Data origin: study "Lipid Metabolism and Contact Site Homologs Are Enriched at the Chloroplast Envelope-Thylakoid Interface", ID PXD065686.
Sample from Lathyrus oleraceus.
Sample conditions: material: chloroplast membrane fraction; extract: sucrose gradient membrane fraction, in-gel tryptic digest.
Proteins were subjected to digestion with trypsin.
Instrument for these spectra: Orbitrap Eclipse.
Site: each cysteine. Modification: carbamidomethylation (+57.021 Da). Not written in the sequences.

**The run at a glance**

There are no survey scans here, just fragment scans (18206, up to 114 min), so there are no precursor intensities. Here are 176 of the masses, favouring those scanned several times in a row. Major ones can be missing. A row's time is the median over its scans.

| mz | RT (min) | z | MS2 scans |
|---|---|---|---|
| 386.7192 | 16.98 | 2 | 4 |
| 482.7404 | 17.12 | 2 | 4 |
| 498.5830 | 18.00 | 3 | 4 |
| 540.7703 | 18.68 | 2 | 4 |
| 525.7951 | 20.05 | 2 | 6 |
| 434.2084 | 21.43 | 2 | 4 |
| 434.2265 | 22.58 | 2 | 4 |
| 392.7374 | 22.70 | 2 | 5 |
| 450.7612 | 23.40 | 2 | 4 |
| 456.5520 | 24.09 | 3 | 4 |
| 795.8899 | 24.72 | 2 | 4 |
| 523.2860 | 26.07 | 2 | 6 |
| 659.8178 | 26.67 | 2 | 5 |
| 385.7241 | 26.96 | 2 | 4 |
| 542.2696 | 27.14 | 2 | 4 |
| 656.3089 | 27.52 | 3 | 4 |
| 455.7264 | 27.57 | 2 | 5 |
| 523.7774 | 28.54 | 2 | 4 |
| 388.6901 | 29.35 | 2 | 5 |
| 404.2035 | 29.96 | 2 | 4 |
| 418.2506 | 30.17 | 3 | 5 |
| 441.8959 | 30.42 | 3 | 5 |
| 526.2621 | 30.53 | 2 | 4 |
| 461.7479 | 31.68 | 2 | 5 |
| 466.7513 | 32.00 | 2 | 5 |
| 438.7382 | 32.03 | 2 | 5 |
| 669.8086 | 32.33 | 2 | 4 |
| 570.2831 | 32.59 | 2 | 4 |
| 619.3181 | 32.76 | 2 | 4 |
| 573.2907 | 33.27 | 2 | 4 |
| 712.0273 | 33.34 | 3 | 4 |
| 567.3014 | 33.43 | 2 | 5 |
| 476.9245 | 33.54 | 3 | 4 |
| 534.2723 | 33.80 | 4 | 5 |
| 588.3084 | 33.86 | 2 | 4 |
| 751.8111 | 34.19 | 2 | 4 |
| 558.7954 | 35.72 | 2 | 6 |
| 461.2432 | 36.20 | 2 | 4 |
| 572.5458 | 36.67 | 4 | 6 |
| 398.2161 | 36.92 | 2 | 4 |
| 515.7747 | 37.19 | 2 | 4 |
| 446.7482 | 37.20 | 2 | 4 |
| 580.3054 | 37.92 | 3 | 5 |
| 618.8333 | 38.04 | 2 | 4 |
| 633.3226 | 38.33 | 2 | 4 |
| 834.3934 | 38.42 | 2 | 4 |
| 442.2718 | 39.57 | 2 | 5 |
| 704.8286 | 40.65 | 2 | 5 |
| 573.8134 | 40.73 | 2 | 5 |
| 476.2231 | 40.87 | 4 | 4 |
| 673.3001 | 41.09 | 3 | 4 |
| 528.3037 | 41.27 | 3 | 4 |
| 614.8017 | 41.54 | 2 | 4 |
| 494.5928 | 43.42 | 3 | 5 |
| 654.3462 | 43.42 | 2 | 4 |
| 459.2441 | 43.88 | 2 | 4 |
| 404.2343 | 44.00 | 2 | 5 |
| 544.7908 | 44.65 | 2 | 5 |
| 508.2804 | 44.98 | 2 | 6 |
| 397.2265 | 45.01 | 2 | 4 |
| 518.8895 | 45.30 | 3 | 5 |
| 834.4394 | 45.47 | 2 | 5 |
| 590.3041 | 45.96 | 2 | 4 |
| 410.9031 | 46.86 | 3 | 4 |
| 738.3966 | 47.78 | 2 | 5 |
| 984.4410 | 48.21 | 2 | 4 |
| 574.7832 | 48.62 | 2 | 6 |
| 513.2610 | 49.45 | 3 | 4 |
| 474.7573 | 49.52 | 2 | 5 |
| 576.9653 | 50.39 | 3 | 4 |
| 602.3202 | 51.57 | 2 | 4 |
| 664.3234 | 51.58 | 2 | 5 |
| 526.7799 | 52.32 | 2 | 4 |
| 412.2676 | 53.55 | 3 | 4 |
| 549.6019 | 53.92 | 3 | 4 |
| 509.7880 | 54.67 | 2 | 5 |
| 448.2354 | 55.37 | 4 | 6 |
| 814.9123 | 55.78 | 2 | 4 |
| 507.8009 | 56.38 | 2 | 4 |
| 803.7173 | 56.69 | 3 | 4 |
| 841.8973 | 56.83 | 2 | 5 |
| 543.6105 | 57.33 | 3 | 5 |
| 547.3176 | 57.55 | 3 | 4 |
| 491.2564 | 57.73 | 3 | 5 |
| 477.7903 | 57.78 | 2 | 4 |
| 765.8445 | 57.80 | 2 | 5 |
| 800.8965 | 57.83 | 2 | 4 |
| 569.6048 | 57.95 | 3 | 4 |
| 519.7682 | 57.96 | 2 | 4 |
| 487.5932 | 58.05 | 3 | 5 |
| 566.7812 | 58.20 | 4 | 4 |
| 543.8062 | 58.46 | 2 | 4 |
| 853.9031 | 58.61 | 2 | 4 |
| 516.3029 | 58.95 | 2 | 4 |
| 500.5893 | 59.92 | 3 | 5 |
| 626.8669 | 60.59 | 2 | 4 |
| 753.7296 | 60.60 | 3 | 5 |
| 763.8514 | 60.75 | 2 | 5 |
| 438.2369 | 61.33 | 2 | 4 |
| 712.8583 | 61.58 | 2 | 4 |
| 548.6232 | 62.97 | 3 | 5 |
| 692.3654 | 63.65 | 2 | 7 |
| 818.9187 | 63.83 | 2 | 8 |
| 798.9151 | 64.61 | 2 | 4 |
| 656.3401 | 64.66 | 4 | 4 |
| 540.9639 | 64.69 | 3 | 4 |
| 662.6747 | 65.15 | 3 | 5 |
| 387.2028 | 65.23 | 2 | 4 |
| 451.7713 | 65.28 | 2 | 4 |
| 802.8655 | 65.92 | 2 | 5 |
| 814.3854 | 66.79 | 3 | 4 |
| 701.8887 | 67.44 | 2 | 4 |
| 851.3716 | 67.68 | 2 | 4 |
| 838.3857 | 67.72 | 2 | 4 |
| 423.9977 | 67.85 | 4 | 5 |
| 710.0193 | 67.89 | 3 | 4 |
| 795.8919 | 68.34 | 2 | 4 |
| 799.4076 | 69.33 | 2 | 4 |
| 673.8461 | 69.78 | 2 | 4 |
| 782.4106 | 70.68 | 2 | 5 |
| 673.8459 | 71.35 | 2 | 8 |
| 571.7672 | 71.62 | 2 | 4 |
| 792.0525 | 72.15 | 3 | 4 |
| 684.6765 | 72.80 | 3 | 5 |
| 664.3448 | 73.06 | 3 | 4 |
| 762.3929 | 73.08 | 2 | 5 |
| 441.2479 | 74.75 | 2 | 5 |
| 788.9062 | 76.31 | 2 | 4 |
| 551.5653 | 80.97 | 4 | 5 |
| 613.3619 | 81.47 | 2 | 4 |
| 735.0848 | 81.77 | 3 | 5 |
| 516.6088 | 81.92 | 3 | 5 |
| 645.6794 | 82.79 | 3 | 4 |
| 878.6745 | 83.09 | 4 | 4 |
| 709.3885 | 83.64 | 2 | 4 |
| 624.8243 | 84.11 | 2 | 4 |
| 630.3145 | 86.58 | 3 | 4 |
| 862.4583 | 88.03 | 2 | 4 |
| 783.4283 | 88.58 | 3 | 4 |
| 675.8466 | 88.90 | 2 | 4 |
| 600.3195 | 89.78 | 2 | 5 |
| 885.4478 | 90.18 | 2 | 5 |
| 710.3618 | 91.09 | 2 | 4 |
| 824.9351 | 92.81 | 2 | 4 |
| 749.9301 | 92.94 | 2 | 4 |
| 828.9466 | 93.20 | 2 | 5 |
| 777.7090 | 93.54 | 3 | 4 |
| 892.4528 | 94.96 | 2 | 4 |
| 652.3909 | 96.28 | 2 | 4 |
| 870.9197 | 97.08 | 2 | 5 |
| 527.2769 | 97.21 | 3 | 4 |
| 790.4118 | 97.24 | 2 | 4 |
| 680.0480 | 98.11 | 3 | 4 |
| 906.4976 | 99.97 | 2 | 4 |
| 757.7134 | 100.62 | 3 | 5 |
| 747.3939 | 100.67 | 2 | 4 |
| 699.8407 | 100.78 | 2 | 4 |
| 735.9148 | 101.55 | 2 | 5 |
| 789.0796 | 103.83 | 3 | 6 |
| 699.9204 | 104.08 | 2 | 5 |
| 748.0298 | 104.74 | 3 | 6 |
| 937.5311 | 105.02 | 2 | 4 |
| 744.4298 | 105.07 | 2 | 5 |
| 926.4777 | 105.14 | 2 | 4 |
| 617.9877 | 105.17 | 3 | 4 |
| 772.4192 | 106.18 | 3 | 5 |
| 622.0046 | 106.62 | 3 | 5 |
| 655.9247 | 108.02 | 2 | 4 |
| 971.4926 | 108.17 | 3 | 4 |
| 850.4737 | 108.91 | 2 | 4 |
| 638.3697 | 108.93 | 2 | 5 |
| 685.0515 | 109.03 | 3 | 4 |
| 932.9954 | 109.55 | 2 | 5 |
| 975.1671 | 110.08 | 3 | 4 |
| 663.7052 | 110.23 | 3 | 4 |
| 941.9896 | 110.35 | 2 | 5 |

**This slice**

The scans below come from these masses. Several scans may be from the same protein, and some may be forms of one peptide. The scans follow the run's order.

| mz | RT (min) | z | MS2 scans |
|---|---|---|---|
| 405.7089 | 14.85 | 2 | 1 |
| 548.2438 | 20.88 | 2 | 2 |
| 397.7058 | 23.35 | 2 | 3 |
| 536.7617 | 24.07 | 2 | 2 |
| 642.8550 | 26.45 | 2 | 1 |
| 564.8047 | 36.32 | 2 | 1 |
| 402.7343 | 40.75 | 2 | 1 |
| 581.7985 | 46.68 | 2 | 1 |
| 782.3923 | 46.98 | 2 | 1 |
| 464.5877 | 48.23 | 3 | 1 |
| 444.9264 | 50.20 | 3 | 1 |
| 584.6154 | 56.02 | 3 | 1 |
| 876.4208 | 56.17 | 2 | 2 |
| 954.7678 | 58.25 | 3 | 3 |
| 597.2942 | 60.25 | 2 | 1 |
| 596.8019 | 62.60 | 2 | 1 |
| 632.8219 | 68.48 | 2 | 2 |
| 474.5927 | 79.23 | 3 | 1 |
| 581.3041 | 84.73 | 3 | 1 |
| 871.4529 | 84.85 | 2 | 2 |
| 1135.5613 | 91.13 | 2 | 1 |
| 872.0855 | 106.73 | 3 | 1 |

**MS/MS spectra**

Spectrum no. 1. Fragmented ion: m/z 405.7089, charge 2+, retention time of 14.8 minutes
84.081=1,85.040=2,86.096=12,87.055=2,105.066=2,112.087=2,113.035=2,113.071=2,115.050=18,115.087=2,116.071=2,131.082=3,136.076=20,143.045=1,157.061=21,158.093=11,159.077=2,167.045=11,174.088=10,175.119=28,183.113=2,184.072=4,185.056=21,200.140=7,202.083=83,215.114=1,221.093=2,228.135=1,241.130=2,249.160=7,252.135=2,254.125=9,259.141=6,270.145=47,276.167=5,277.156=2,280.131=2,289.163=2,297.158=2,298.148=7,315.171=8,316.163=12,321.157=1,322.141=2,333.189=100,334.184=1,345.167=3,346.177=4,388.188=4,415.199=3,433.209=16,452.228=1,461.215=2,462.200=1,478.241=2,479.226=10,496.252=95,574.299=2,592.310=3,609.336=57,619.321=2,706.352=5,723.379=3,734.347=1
Fragment ions:
175.119 → y1
276.167 → y2
333.189 → y3
496.252 → y4
609.336 → y5
723.379 → y6
202.083 → b2
158.093 → y1-17
259.141 → y2-17
316.163 → y3-17
478.241 → y4-18
479.226 → y4-17
592.310 → y5-17
706.352 → y6-17
184.072 → b2-18
185.056 → b2-17
297.158 → b3-18
174.088 → a2
131.082 → internal GT-28
159.077 → internal GT
200.140 → internal NL-28
221.093 → internal YG
228.135 → internal NL
249.160 → internal LY-28
277.156 → internal LY
322.141 → internal YGT
86.096 → L/I immonium
87.055 → N immonium
112.087 → R-17 immonium
136.076 → Y immonium
Sequence: SNLYGTR
Probability: 99%

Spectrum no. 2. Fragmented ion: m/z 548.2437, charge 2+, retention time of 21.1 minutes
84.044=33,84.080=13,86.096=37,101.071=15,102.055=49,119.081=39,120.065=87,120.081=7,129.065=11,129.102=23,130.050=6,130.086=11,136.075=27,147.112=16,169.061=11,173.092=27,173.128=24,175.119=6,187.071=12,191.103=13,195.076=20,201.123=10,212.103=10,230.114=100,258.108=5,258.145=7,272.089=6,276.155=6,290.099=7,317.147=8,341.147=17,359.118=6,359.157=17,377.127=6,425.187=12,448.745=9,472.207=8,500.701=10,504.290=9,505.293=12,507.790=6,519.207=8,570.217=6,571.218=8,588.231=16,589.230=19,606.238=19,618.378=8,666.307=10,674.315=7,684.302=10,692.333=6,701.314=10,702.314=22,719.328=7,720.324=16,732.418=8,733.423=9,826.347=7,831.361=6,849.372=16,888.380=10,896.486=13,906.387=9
Fragment ions:
120.065 → y1
191.103 → y2
230.114 → b2
317.147 → b3
519.207 → b5
606.238 → b6
719.328 → b7
102.055 → y1-18
173.092 → y2-18
359.157 → y4-18
212.103 → b2-18
588.231 → b6-18
701.314 → b7-18
129.065 → internal GA
169.061 → internal EG-18
173.128 → internal SI-28
187.071 → internal EG
201.123 → internal SI
258.108 → internal EGA
272.089 → internal SSD-18
290.099 → internal SSD
84.044 → E-18 immonium
86.096 → L/I immonium
101.071 → Q immonium
Sequence: TQSSDSIEGAT
Probability: 99%

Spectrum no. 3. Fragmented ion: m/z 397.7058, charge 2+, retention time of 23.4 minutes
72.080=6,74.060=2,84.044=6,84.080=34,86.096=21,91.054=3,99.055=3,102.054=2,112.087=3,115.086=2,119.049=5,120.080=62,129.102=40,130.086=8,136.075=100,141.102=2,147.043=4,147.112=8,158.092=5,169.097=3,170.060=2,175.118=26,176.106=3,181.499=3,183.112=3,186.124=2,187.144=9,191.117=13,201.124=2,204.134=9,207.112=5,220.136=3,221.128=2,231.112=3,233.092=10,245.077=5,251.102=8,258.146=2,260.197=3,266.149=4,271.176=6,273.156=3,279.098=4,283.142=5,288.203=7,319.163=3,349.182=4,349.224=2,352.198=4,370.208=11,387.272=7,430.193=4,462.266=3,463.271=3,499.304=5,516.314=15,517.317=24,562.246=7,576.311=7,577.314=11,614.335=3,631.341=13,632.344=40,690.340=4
Fragment ions: nothing assigned
Sequence: unassigned

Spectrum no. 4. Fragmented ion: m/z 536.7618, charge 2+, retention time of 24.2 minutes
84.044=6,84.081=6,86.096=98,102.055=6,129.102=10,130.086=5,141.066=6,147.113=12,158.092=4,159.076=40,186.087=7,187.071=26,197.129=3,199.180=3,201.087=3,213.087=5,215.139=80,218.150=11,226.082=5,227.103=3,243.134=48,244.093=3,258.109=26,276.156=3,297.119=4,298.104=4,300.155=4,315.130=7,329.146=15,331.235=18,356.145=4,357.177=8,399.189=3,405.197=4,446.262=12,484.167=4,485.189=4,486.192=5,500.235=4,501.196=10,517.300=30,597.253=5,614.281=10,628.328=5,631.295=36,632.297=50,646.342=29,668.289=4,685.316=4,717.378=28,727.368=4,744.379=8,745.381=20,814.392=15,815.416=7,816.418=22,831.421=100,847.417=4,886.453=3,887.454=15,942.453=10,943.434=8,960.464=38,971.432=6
Fragment ions:
147.113 → y1
276.156 → y2
405.197 → y3
631.295 → y5
744.379 → y6
815.416 → y7
886.453 → y8
187.071 → b2
258.109 → b3
329.146 → b4
129.102 → y1-18
130.086 → y1-17
159.076 → a2
356.145 → internal PEE
485.189 → internal PEEE
84.044 → E-18 immonium
84.081 → K-17 immonium
86.096 → L/I immonium
102.055 → E immonium
Sequence: DAAALPEEEK
Probability: 99%

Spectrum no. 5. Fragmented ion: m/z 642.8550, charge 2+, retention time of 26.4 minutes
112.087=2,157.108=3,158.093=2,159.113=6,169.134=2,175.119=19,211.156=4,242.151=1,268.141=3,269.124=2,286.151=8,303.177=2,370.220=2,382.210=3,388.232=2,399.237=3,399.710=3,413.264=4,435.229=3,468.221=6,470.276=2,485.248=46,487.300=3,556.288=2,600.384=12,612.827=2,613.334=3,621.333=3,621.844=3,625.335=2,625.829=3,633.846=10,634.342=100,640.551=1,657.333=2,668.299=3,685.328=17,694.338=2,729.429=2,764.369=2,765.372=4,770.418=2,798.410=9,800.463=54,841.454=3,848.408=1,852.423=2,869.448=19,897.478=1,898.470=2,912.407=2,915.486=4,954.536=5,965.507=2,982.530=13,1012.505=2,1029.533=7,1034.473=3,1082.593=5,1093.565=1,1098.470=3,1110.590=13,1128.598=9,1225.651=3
Fragment ions:
175.119 → y1
303.177 → y2
487.300 → y4
600.384 → y5
729.429 → y6
800.463 → y7
915.486 → y8
1029.533 → y9
1128.598 → y10
370.220 → b3
485.248 → b4
556.288 → b5
685.328 → b6
798.410 → b7
399.710 → b7^2
869.448 → b8
435.229 → b8^2
982.530 → b9
1110.590 → b10
157.108 → y1-18
158.093 → y1-17
286.151 → y2-17
399.237 → y3-17
470.276 → y4-17
897.478 → y8-18
898.470 → y8-17
1012.505 → y9-17
468.221 → b4-17
668.299 → b6-17
852.423 → b8-17
965.507 → b9-17
1093.565 → b10-17
657.333 → a6
770.418 → a7
841.454 → a8
954.536 → a9
1082.593 → a10
633.846 → prec-18^2
634.342 → prec-17^2
242.151 → internal LQ
112.087 → R-17 immonium
Sequence: RVNDAEIALQR
Probability: 99%

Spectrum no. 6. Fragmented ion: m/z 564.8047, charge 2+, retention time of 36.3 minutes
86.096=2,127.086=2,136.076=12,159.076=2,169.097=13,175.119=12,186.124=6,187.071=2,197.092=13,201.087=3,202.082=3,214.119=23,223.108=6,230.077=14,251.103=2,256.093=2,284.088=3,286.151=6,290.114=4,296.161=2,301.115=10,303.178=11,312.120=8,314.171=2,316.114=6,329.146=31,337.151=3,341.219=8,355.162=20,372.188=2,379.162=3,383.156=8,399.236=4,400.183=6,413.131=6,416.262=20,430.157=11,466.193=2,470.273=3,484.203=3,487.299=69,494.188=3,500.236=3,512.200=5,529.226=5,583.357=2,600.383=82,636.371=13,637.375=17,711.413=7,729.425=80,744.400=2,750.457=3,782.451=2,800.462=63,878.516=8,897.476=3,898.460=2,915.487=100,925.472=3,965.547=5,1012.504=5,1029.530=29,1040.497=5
Against scan 5, this peptide measures about 156.10 Da lighter. The peaks in common include that scan's y1, y2, y4, y5, y6, y7, y8 and y9. Shifted by that mass: that scan's b3 to 214.119 (b2 here), b4 to 329.146 (b3 here), b5 to 400.183 (b4 here), b6 to 529.226 (b5 here).
Fragment ions:
175.119 → y1
303.178 → y2
416.262 → y3
487.299 → y4
600.383 → y5
729.425 → y6
800.462 → y7
915.487 → y8
1029.530 → y9
214.119 → b2
329.146 → b3
400.183 → b4
529.226 → b5
286.151 → y2-17
399.236 → y3-17
470.273 → y4-17
583.357 → y5-17
711.413 → y6-18
782.451 → y7-18
897.476 → y8-18
898.460 → y8-17
1012.504 → y9-17
197.092 → b2-17
312.120 → b3-17
383.156 → b4-17
512.200 → b5-17
186.124 → a2
372.188 → a4
159.076 → internal DA-28
187.071 → internal DA
201.087 → internal AE
202.082 → internal ND-28
230.077 → internal ND
296.161 → internal AEI-18
301.115 → internal NDA
314.171 → internal AEI
316.114 → internal DAE
430.157 → internal NDAE
86.096 → L/I immonium
Sequence: VNDAEIALQR
Probability: 99%

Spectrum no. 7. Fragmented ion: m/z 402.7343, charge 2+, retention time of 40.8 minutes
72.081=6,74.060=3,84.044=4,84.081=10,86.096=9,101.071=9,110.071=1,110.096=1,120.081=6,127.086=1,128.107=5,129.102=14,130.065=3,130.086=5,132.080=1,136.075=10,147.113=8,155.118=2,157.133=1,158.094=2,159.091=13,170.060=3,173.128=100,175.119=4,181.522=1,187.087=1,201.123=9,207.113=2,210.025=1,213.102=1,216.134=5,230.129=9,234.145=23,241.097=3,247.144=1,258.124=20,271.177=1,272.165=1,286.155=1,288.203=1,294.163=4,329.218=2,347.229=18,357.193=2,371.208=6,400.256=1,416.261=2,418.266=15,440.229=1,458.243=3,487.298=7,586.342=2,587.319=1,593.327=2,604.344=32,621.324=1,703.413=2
Fragment ions:
147.113 → y1
234.145 → y2
347.229 → y3
418.266 → y4
604.344 → y5
703.413 → y6
201.123 → b2
458.243 → b4
129.102 → y1-18
130.086 → y1-17
216.134 → y2-18
329.218 → y3-18
400.256 → y4-18
587.319 → y5-17
294.163 → y5-17^2
440.229 → b4-18
74.060 → a1
173.128 → a2
230.129 → internal WA-28
258.124 → internal WA
286.155 → internal VW
357.193 → internal VWA
371.208 → internal WAL
72.081 → V immonium
84.081 → K-17 immonium
86.096 → L/I immonium
159.091 → W immonium
Sequence: TVWALSK
Probability: 99%

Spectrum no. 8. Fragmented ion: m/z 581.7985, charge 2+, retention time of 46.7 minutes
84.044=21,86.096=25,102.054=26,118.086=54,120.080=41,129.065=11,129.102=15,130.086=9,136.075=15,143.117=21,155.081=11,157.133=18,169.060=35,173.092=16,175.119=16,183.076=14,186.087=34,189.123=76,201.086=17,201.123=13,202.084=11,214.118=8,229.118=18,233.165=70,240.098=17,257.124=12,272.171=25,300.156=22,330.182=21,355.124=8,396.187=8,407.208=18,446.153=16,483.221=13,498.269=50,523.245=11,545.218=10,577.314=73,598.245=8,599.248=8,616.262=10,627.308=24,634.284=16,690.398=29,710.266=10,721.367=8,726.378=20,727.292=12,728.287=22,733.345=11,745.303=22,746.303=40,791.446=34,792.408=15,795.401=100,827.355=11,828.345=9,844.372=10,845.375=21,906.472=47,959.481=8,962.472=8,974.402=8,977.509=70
Fragment ions:
175.119 → y1
407.208 → y3
577.314 → y5
690.398 → y6
791.446 → y7
906.472 → y8
977.509 → y9
186.087 → b2
257.124 → b3
169.060 → b2-17
240.098 → b3-17
355.124 → b4-17
84.044 → Q-17 immonium
86.096 → L/I immonium
Sequence: GQADTIGITMR
Probability: 99%
Looks chimeric with: EAVNSDEVEAV (2+), giving y1 118.086, y2 189.123, b2 201.086, b3 300.156, b6 616.262, b7 745.303, b8 844.372

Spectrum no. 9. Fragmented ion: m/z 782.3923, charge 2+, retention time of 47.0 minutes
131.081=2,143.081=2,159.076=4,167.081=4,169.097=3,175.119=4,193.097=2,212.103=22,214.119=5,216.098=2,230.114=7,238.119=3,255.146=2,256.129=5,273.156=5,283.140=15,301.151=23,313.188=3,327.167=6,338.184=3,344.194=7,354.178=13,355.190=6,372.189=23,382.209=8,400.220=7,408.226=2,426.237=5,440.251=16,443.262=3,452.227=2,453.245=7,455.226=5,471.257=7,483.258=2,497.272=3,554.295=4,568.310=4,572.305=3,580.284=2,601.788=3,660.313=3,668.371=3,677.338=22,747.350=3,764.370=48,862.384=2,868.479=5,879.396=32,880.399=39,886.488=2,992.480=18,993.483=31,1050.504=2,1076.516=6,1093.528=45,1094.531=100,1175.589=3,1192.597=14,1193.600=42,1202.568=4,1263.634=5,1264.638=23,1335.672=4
Fragment ions:
175.119 → y1
338.184 → y2
452.227 → y3
580.284 → y5
677.338 → y6
764.370 → y7
879.396 → y8
992.480 → y9
1093.528 → y10
1192.597 → y11
1263.634 → y12
159.076 → b2
230.114 → b3
301.151 → b4
372.189 → b5
471.257 → b6
572.305 → b7
660.313 → y6-17
747.350 → y7-17
212.103 → b3-18
283.140 → b4-18
354.178 → b5-18
453.245 → b6-18
554.295 → b7-18
131.081 → a2
273.156 → a4
344.194 → a5
443.262 → a6
143.081 → internal AA
214.119 → internal AAA
313.188 → internal AAAV
Sequence: ASAAAVTLDSPGANYR
Probability: 99%

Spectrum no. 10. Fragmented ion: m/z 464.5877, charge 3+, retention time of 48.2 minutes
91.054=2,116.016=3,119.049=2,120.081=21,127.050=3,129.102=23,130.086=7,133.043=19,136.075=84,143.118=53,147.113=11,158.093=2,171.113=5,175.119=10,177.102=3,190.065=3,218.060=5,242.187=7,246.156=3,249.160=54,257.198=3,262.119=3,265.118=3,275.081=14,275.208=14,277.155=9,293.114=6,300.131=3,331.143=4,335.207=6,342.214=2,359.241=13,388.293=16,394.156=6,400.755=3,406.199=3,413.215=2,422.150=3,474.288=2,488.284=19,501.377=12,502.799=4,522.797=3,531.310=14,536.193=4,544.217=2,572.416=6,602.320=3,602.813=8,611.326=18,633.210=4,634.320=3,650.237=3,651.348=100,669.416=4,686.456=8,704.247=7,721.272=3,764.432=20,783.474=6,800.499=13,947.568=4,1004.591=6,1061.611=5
Fragment ions:
147.113 → y1
275.208 → y2
388.293 → y3
501.377 → y4
572.416 → y5
686.456 → y6
800.499 → y7
400.755 → y7^2
947.568 → y8
474.288 → y8^2
1004.591 → y9
502.799 → y9^2
1061.611 → y10
531.310 → y10^2
611.326 → y11^2
171.113 → b2
331.143 → b3
129.102 → y1-18
130.086 → y1-17
257.198 → y2-18
783.474 → y7-17
522.797 → y10-17^2
602.813 → y11-17^2
143.118 → a2
262.119 → internal GGF
275.081 → internal CGG
300.131 → internal NNA
413.215 → internal NNAI
422.150 → internal CGGF
120.081 → F immonium
133.043 → C(cam) immonium
Sequence: GLCGGFNNAILKK
Probability: 99%
Looks chimeric with: YLYEIAR (2+), giving y1 175.119, y2 246.156, b2 277.155, y3 359.241, y4 488.284, y5 651.348, y6 764.432

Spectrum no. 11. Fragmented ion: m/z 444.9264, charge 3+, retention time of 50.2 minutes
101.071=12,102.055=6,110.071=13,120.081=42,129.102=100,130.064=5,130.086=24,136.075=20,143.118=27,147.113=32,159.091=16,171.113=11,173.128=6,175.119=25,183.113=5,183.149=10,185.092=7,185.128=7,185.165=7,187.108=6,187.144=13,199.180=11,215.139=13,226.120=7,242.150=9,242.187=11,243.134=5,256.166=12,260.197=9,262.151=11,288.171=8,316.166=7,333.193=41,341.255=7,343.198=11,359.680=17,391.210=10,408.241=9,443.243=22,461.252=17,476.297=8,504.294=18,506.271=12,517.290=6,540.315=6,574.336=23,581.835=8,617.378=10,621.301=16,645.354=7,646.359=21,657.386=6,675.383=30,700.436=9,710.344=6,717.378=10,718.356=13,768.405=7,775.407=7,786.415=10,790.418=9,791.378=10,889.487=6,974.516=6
Fragment ions:
147.113 → y1
333.193 → y2
461.252 → y3
574.336 → y4
675.383 → y5
242.187 → b2
341.255 → b3
129.102 → y1-18
130.086 → y1-17
316.166 → y2-17
443.243 → y3-18
786.415 → y6-17
256.166 → b5-18^2
343.198 → internal QTL
101.071 → Q immonium
159.091 → W immonium
Sequence: LKVSTQTLQWK picked at isotope +1
Probability: 90%

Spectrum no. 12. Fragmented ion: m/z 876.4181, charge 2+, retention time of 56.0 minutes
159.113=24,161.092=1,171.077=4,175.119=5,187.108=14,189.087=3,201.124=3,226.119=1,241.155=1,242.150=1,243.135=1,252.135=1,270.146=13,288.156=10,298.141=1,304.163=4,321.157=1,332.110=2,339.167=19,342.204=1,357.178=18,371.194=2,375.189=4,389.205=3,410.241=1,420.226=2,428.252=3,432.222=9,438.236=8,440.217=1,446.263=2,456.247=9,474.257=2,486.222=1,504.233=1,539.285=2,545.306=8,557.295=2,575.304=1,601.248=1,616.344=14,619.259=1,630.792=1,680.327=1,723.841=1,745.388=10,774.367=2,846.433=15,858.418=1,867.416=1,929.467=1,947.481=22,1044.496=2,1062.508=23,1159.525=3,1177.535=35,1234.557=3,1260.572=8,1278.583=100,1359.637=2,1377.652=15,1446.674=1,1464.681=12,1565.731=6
Fragment ions:
175.119 → y1
304.163 → y2
432.222 → y3
545.306 → y4
616.344 → y5
745.388 → y6
846.433 → y7
947.481 → y8
1062.508 → y9
1177.535 → y10
1278.583 → y11
1377.652 → y12
1464.681 → y13
1565.731 → y14
187.108 → b2
288.156 → b3
375.189 → b4
474.257 → b5
575.304 → b6
929.467 → y8-18
1044.496 → y9-18
1159.525 → y10-18
1260.572 → y11-18
630.792 → y11-18^2
1359.637 → y12-18
680.327 → y12-18^2
1446.674 → y13-18
723.841 → y13-18^2
774.367 → y14-18^2
270.146 → b3-18
357.178 → b4-18
456.247 → b5-18
557.295 → b6-18
159.113 → a2
446.263 → a5
867.416 → prec-18^2
161.092 → internal TS-28
171.077 → internal TS-18
189.087 → internal TS
201.124 → internal VT
242.150 → internal LQ
332.110 → internal TDD
371.194 → internal LQE
389.205 → internal TSVT
Sequence: SVTSVTDDTTEALQER
Probability: 99%

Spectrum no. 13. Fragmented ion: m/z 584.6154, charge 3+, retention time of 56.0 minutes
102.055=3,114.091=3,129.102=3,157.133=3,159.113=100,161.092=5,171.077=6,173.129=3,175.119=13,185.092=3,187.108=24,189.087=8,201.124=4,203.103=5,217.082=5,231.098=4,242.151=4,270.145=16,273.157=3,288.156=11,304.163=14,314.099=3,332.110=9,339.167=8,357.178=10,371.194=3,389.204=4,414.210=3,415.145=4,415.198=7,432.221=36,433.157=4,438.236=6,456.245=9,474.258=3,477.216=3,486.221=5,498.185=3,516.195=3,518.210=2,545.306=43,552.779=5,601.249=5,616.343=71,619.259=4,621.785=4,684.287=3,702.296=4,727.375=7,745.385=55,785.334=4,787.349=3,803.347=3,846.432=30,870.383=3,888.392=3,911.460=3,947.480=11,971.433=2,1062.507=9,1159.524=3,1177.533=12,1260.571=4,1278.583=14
Same neutral mass as scan 12, at another charge and at about the same time. Shared peaks include that scan's y4, y5, y6, y7, y8, y9, y10 and y11.
Fragment ions:
175.119 → y1
304.163 → y2
432.221 → y3
545.306 → y4
273.157 → y4^2
616.343 → y5
745.385 → y6
846.432 → y7
947.480 → y8
1062.507 → y9
1177.533 → y10
1278.583 → y11
187.108 → b2
288.156 → b3
474.258 → b5
414.210 → y3-18
415.198 → y3-17
727.375 → y6-18
1159.524 → y10-18
1260.571 → y11-18
270.145 → b3-18
357.178 → b4-18
456.245 → b5-18
787.349 → b8-18
888.392 → b9-18
159.113 → a2
161.092 → internal TS-28
171.077 → internal TS-18
173.129 → internal VT-28
185.092 → internal TT-18
189.087 → internal TS
201.124 → internal VT
203.103 → internal TT
217.082 → internal TD
231.098 → internal TE
242.151 → internal LQ
314.099 → internal TDD-18
332.110 → internal TDD
371.194 → internal LQE
389.204 → internal TSVT
433.157 → internal TDDT
102.055 → E immonium
Sequence: SVTSVTDDTTEALQER
Probability: 99%

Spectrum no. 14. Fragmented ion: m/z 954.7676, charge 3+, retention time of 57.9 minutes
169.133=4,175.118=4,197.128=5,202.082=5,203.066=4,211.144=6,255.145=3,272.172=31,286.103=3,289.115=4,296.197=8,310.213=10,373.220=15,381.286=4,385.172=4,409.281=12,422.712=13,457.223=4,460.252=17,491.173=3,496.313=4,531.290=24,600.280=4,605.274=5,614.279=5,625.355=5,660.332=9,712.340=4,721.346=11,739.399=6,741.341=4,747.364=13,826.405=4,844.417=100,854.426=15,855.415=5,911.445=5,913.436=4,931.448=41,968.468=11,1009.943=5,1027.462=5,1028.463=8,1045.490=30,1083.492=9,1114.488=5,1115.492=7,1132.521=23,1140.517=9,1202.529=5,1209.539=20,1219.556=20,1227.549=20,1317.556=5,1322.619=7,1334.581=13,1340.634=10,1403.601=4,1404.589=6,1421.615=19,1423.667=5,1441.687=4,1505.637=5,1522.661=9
Fragment ions: nothing assigned
Sequence: unknown

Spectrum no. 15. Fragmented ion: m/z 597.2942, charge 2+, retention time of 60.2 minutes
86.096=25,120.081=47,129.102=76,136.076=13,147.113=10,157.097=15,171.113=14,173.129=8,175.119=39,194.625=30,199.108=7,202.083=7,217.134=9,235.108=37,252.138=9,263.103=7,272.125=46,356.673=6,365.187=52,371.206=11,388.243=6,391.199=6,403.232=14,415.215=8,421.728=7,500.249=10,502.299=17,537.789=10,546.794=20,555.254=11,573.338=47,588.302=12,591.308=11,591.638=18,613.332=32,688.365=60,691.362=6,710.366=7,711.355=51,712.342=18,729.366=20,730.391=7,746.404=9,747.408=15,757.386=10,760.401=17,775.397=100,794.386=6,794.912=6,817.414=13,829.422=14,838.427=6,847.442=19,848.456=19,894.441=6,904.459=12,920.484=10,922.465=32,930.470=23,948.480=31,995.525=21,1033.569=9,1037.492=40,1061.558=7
Fragment ions:
175.119 → y1
403.232 → y3
502.299 → y4
573.338 → y5
688.365 → y6
775.397 → y7
922.465 → y8
1037.492 → y9
157.097 → b2
272.125 → b3
757.386 → y7-18
904.459 → y8-18
129.102 → a2
171.113 → internal AV
235.108 → internal FS
263.103 → internal DF
86.096 → L/I immonium
120.081 → F immonium
Sequence: GVDFSN[Deamidated]AVLDR
Probability: 99%

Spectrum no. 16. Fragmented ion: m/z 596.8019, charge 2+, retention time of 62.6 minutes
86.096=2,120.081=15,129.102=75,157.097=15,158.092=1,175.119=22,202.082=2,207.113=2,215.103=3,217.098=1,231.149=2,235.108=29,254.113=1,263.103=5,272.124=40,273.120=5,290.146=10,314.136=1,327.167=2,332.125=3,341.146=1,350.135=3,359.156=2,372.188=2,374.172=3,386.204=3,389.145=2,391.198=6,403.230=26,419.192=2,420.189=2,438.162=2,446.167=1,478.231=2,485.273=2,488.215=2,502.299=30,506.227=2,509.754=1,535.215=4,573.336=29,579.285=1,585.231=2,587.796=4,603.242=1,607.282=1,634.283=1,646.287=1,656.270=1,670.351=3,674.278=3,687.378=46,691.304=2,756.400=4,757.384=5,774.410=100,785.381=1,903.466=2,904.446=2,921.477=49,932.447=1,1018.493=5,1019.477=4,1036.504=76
Relative to scan 15, this peptide measures about 0.98 Da lighter. Recurring here: that scan's b2, b3, y1, y3, y4 and y5. Moved by the same mass: that scan's y6 to 687.378, y7 to 774.410, y8 to 921.477, y9 to 1036.504.
Fragment ions:
175.119 → y1
290.146 → y2
403.230 → y3
502.299 → y4
573.336 → y5
687.378 → y6
774.410 → y7
921.477 → y8
1036.504 → y9
157.097 → b2
272.124 → b3
419.192 → b4
506.227 → b5
691.304 → b7
1018.493 → b10
158.092 → y1-17
273.120 → y2-17
386.204 → y3-17
485.273 → y4-17
670.351 → y6-17
756.400 → y7-18
757.384 → y7-17
904.446 → y8-17
1019.477 → y9-17
509.754 → y9-18^2
254.113 → b3-18
488.215 → b5-18
603.242 → b6-17
674.278 → b7-17
129.102 → a2
391.198 → a4
478.231 → a5
587.796 → prec-18^2
202.082 → internal SN
207.113 → internal FS-28
215.103 → internal VD
217.098 → internal FS-18
235.108 → internal FS
263.103 → internal DF
332.125 → internal DFS-18
350.135 → internal DFS
372.188 → internal SNAV
420.189 → internal FSNA
86.096 → L/I immonium
120.081 → F immonium
Sequence: GVDFSNAVLDR
Probability: 99%

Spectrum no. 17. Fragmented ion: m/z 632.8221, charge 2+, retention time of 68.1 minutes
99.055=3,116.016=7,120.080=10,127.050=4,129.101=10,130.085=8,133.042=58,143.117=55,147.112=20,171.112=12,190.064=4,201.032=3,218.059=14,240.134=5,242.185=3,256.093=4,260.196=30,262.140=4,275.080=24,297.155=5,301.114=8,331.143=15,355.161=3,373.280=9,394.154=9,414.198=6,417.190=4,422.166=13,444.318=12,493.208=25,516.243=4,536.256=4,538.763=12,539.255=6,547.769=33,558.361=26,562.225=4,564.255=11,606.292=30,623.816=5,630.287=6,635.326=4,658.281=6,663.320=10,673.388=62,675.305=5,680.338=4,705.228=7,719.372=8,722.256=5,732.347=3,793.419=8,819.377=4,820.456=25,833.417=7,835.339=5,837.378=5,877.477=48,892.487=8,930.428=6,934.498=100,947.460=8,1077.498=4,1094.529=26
Relative to scan 10, the neutral mass is about 127.11 Da lighter. Recurring here: that scan's b2, b3 and y1. Moved by the same mass, divided by the ion's charge: scan 10's y7 to 673.388 (y6 here), y8 to 820.456 (y7 here), y9 to 877.477 (y8 here), y10 to 934.498 (y9 here), y11^2 to 547.769 (y10^2 here).
Fragment ions:
147.112 → y1
260.196 → y2
373.280 → y3
444.318 → y4
558.361 → y5
673.388 → y6
820.456 → y7
877.477 → y8
934.498 → y9
1094.529 → y10
547.769 → y10^2
171.112 → b2
331.143 → b3
129.101 → y1-18
130.085 → y1-17
242.185 → y2-18
1077.498 → y10-17
539.255 → y10-17^2
143.117 → a2
623.816 → prec-18^2
190.064 → internal CG-28
218.059 → internal CG
275.080 → internal CGG
301.114 → internal N[Deamidated]NA
414.198 → internal N[Deamidated]NAI
120.080 → F immonium
133.042 → C(cam) immonium
Sequence: GLCGGFN[Deamidated]NAILK
Probability: 95%

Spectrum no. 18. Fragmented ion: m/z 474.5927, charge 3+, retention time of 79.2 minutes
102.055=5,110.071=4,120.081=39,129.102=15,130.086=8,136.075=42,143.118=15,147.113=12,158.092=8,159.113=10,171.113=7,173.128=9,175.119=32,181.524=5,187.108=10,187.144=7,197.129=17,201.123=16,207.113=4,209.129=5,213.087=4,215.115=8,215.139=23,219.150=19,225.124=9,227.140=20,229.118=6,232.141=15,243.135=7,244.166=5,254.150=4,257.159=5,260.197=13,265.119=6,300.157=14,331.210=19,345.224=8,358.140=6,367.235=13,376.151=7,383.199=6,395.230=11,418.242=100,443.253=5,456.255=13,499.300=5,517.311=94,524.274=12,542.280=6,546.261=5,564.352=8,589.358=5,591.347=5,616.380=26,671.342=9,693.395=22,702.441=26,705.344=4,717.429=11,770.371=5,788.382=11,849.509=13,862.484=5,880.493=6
Fragment ions:
175.119 → y1
232.141 → y2
331.210 → y3
418.242 → y4
517.311 → y5
616.380 → y6
717.429 → y7
880.493 → y8
243.135 → b2
300.157 → b3
542.280 → b5
705.344 → b6
158.092 → y1-17
215.115 → y2-17
499.300 → y5-18
862.484 → y8-18
225.124 → b2-18
395.230 → b4-18
524.274 → b5-18
788.382 → b7-18
102.055 → a1
215.139 → a2
143.118 → internal LG-28
159.113 → internal VS-28
171.113 → internal LG
173.128 → internal TV-28
187.108 → internal VS
201.123 → internal TV
265.119 → internal YT
136.075 → Y immonium
Sequence: ELGLEYTVVSVGR
Probability: 99%

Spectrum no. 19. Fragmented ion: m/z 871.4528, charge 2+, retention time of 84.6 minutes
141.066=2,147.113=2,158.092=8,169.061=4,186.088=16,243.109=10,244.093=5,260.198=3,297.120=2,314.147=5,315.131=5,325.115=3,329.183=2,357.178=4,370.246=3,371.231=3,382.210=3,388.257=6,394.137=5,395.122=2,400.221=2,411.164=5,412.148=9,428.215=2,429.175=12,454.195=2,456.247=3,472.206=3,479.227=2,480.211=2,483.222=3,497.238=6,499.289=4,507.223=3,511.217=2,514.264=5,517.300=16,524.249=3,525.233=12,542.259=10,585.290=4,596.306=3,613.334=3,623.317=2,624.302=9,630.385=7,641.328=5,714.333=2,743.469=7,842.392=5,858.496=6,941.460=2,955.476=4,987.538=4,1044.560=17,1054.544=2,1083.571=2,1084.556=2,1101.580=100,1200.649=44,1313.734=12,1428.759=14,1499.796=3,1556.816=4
Fragment ions:
147.113 → y1
260.198 → y2
388.257 → y3
517.300 → y4
630.385 → y5
743.469 → y6
858.496 → y7
987.538 → y8
1044.560 → y9
1101.580 → y10
1200.649 → y11
1313.734 → y12
1428.759 → y13
1499.796 → y14
1556.816 → y15
186.088 → b2
243.109 → b3
314.147 → b4
429.175 → b5
542.259 → b6
641.328 → b7
370.246 → y3-18
371.231 → y3-17
499.289 → y4-18
1083.571 → y10-18
1084.556 → y10-17
169.061 → b2-17
297.120 → b4-17
411.164 → b5-18
412.148 → b5-17
524.249 → b6-18
525.233 → b6-17
623.317 → b7-18
624.302 → b7-17
158.092 → a2
514.264 → a6
613.334 → a7
244.093 → internal GAD
315.131 → internal AGAD
357.178 → internal GADL
Sequence: NAGADLVGGEDLIEQIK
Probability: 99%

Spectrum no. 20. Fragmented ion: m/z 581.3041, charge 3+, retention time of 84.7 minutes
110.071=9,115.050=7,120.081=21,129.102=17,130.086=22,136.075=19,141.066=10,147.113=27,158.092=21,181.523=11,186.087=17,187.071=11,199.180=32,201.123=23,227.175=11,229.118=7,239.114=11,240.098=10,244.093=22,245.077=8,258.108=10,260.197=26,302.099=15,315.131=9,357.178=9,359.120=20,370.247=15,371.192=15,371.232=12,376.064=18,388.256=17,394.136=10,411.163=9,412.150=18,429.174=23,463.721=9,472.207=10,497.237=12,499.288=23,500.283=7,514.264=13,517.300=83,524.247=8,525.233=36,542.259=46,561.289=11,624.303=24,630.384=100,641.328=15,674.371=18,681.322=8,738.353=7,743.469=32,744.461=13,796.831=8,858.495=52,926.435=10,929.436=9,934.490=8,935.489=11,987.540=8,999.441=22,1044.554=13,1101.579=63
The same neutral mass as scan 19, at another charge and at about the same time. Recurring here: scan 19's y3, y4, y5, y6, y7, y8, y9 and y10.
Fragment ions:
147.113 → y1
260.197 → y2
388.256 → y3
517.300 → y4
630.384 → y5
743.469 → y6
858.495 → y7
987.540 → y8
1044.554 → y9
1101.579 → y10
186.087 → b2
429.174 → b5
542.259 → b6
641.328 → b7
999.441 → b11
129.102 → y1-18
130.086 → y1-17
370.247 → y3-18
371.232 → y3-17
499.288 → y4-18
411.163 → b5-18
412.150 → b5-17
524.247 → b6-18
525.233 → b6-17
624.303 → b7-17
681.322 → b8-17
158.092 → a2
514.264 → a6
115.050 → internal GG
187.071 → internal AD
199.180 → internal LI-28
201.123 → internal DL-28
227.175 → internal LI
229.118 → internal DL
240.098 → internal EQ-18
244.093 → internal GAD
245.077 → internal ED
258.108 → internal EQ
302.099 → internal GED
315.131 → internal AGAD
357.178 → internal GADL
359.120 → internal GGED
371.192 → internal IEQ
Sequence: NAGADLVGGEDLIEQIK
Probability: 99%

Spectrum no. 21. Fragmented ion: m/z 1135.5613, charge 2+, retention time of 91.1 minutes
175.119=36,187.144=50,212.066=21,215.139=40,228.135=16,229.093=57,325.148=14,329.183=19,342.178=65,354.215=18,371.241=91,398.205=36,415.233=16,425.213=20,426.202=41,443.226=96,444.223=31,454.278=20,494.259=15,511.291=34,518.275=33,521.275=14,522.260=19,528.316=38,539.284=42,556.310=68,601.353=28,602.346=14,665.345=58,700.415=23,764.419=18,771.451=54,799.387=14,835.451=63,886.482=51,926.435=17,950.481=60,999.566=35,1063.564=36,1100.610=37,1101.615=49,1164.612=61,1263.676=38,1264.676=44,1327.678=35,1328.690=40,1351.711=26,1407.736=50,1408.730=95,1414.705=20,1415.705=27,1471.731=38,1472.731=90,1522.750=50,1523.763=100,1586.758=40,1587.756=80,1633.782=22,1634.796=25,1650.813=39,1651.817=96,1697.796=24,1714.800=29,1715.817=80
Fragment ions:
175.119 → y1
371.241 → y3
518.275 → y4
665.345 → y5
764.419 → y6
835.451 → y7
950.481 → y8
1063.564 → y9
1164.612 → y10
1327.678 → y11
1414.705 → y12
1471.731 → y13
1586.758 → y14
1714.800 → y15
215.139 → b2
329.183 → b3
443.226 → b4
556.310 → b5
354.215 → y3-17
454.278 → y4-64
700.415 → y6-64
771.451 → y7-64
886.482 → y8-64
999.566 → y9-64
1100.610 → y10-64
1263.676 → y11-64
1407.736 → y13-64
1522.750 → y14-64
1650.813 → y15-64
1697.796 → y15-17
425.213 → b4-18
426.202 → b4-17
539.284 → b5-17
1587.756 → b15-18
187.144 → a2
415.233 → a4
528.316 → a5
228.135 → internal LN
229.093 → internal NN
342.178 → internal LNN
1101.615 → y10-64 M+1
1264.676 → y11-64 M+1
1328.690 → y11 M+1
1415.705 → y12 M+1
Sequence: TLNNIQDGSYTIDAVFM[Oxidation]PVR
Probability: 99%

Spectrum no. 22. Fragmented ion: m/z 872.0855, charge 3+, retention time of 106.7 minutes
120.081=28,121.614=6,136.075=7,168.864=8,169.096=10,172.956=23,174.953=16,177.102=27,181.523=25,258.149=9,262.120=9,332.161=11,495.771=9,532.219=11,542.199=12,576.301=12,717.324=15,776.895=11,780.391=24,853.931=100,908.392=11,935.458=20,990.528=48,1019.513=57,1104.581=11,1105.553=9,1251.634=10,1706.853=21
Fragment ions:
576.301 → y5
780.391 → y7
990.528 → y9
495.771 → y9^2
1104.581 → y10
1251.634 → y11
776.895 → y14^2
1706.853 → y16
853.931 → y16^2
935.458 → y17^2
1019.513 → y19^2
262.120 → b3
908.392 → b10
258.149 → y2-18
177.102 → a2
169.096 → internal PA
332.161 → internal PAY
120.081 → F immonium
136.075 → Y immonium
Sequence: GFGGSGNPAYPGGPFFNPLGFGKDEK
Probability: 90%

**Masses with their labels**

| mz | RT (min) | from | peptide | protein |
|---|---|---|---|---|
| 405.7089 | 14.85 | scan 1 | SNLYGTR | rpoA |
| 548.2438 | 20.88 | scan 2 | TQSSDSIEGAT | K(+) efflux antiporter 2 (A0A9D4XHX9) |
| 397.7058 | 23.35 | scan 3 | unknown | - |
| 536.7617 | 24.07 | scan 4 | DAAALPEEEK | K(+) efflux antiporter 2 (A0A9D4XHX9) |
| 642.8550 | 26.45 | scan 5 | RVNDAEIALQR | K(+) efflux antiporter 2 (A0A9D4XHX9) |
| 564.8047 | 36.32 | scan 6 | VNDAEIALQR | K(+) efflux antiporter 2 (A0A9D4XHX9) |
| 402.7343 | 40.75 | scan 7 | TVWALSK | K(+) efflux antiporter 2 (A0A9D4XHX9) |
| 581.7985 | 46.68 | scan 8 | GQADTIGITMR | rpoA |
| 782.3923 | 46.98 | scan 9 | ASAAAVTLDSPGANYR | K(+) efflux antiporter 2 (A0A9D4XHX9) |
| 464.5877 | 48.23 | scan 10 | GLCGGFNNAILKK | ATPC |
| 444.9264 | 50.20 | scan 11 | LKVSTQTLQWK picked at isotope +1 | rpoA |
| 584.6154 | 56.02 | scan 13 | SVTSVTDDTTEALQER | K(+) efflux antiporter 2 (A0A9D4XHX9) |
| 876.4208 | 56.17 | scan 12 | SVTSVTDDTTEALQER | K(+) efflux antiporter 2 (A0A9D4XHX9) |
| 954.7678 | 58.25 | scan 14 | unknown | - |
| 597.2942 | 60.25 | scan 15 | GVDFSN[Deamidated]AVLDR | Thylakoid lumenal 17.4 kDa protein (A0A9D4WPU8) |
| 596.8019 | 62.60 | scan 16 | GVDFSNAVLDR | Thylakoid lumenal 17.4 kDa protein (A0A9D4WPU8) |
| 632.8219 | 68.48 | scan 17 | GLCGGFN[Deamidated]NAILK | ATPC |
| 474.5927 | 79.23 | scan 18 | ELGLEYTVVSVGR | ATPC |
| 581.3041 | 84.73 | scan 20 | NAGADLVGGEDLIEQIK | RPL1 |
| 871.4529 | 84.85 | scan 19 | NAGADLVGGEDLIEQIK | RPL1 |
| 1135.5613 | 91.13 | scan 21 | TLNNIQDGSYTIDAVFM[Oxidation]PVR | rpoA |
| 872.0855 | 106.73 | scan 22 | GFGGSGNPAYPGGPFFNPLGFGKDEK | lhca3 |

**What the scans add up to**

- Scans 1, 8, 11 and 21: 4 peptides of DNA-directed RNA polymerase subunit alpha (rpoA, P13911). These scans cover residues 6-16, 40-50, 98-104 and 160-179 of its 334 residues.
- Scans 2, 4, 5, 6, 7, 9, 12 and 13: 7 peptides of K(+) efflux antiporter 2 (KIW84_045189, A0A9D4XHX9). These scans cover residues 319-329, 333-358, 1046-1068 and 1161-1171 of its 1171 residues.
- Scans 10, 17 and 18: 3 peptides of ATP synthase gamma chain, chloroplastic (ATPC, P28552). These scans cover residues 138-150 and 160-172 of its 376 residues.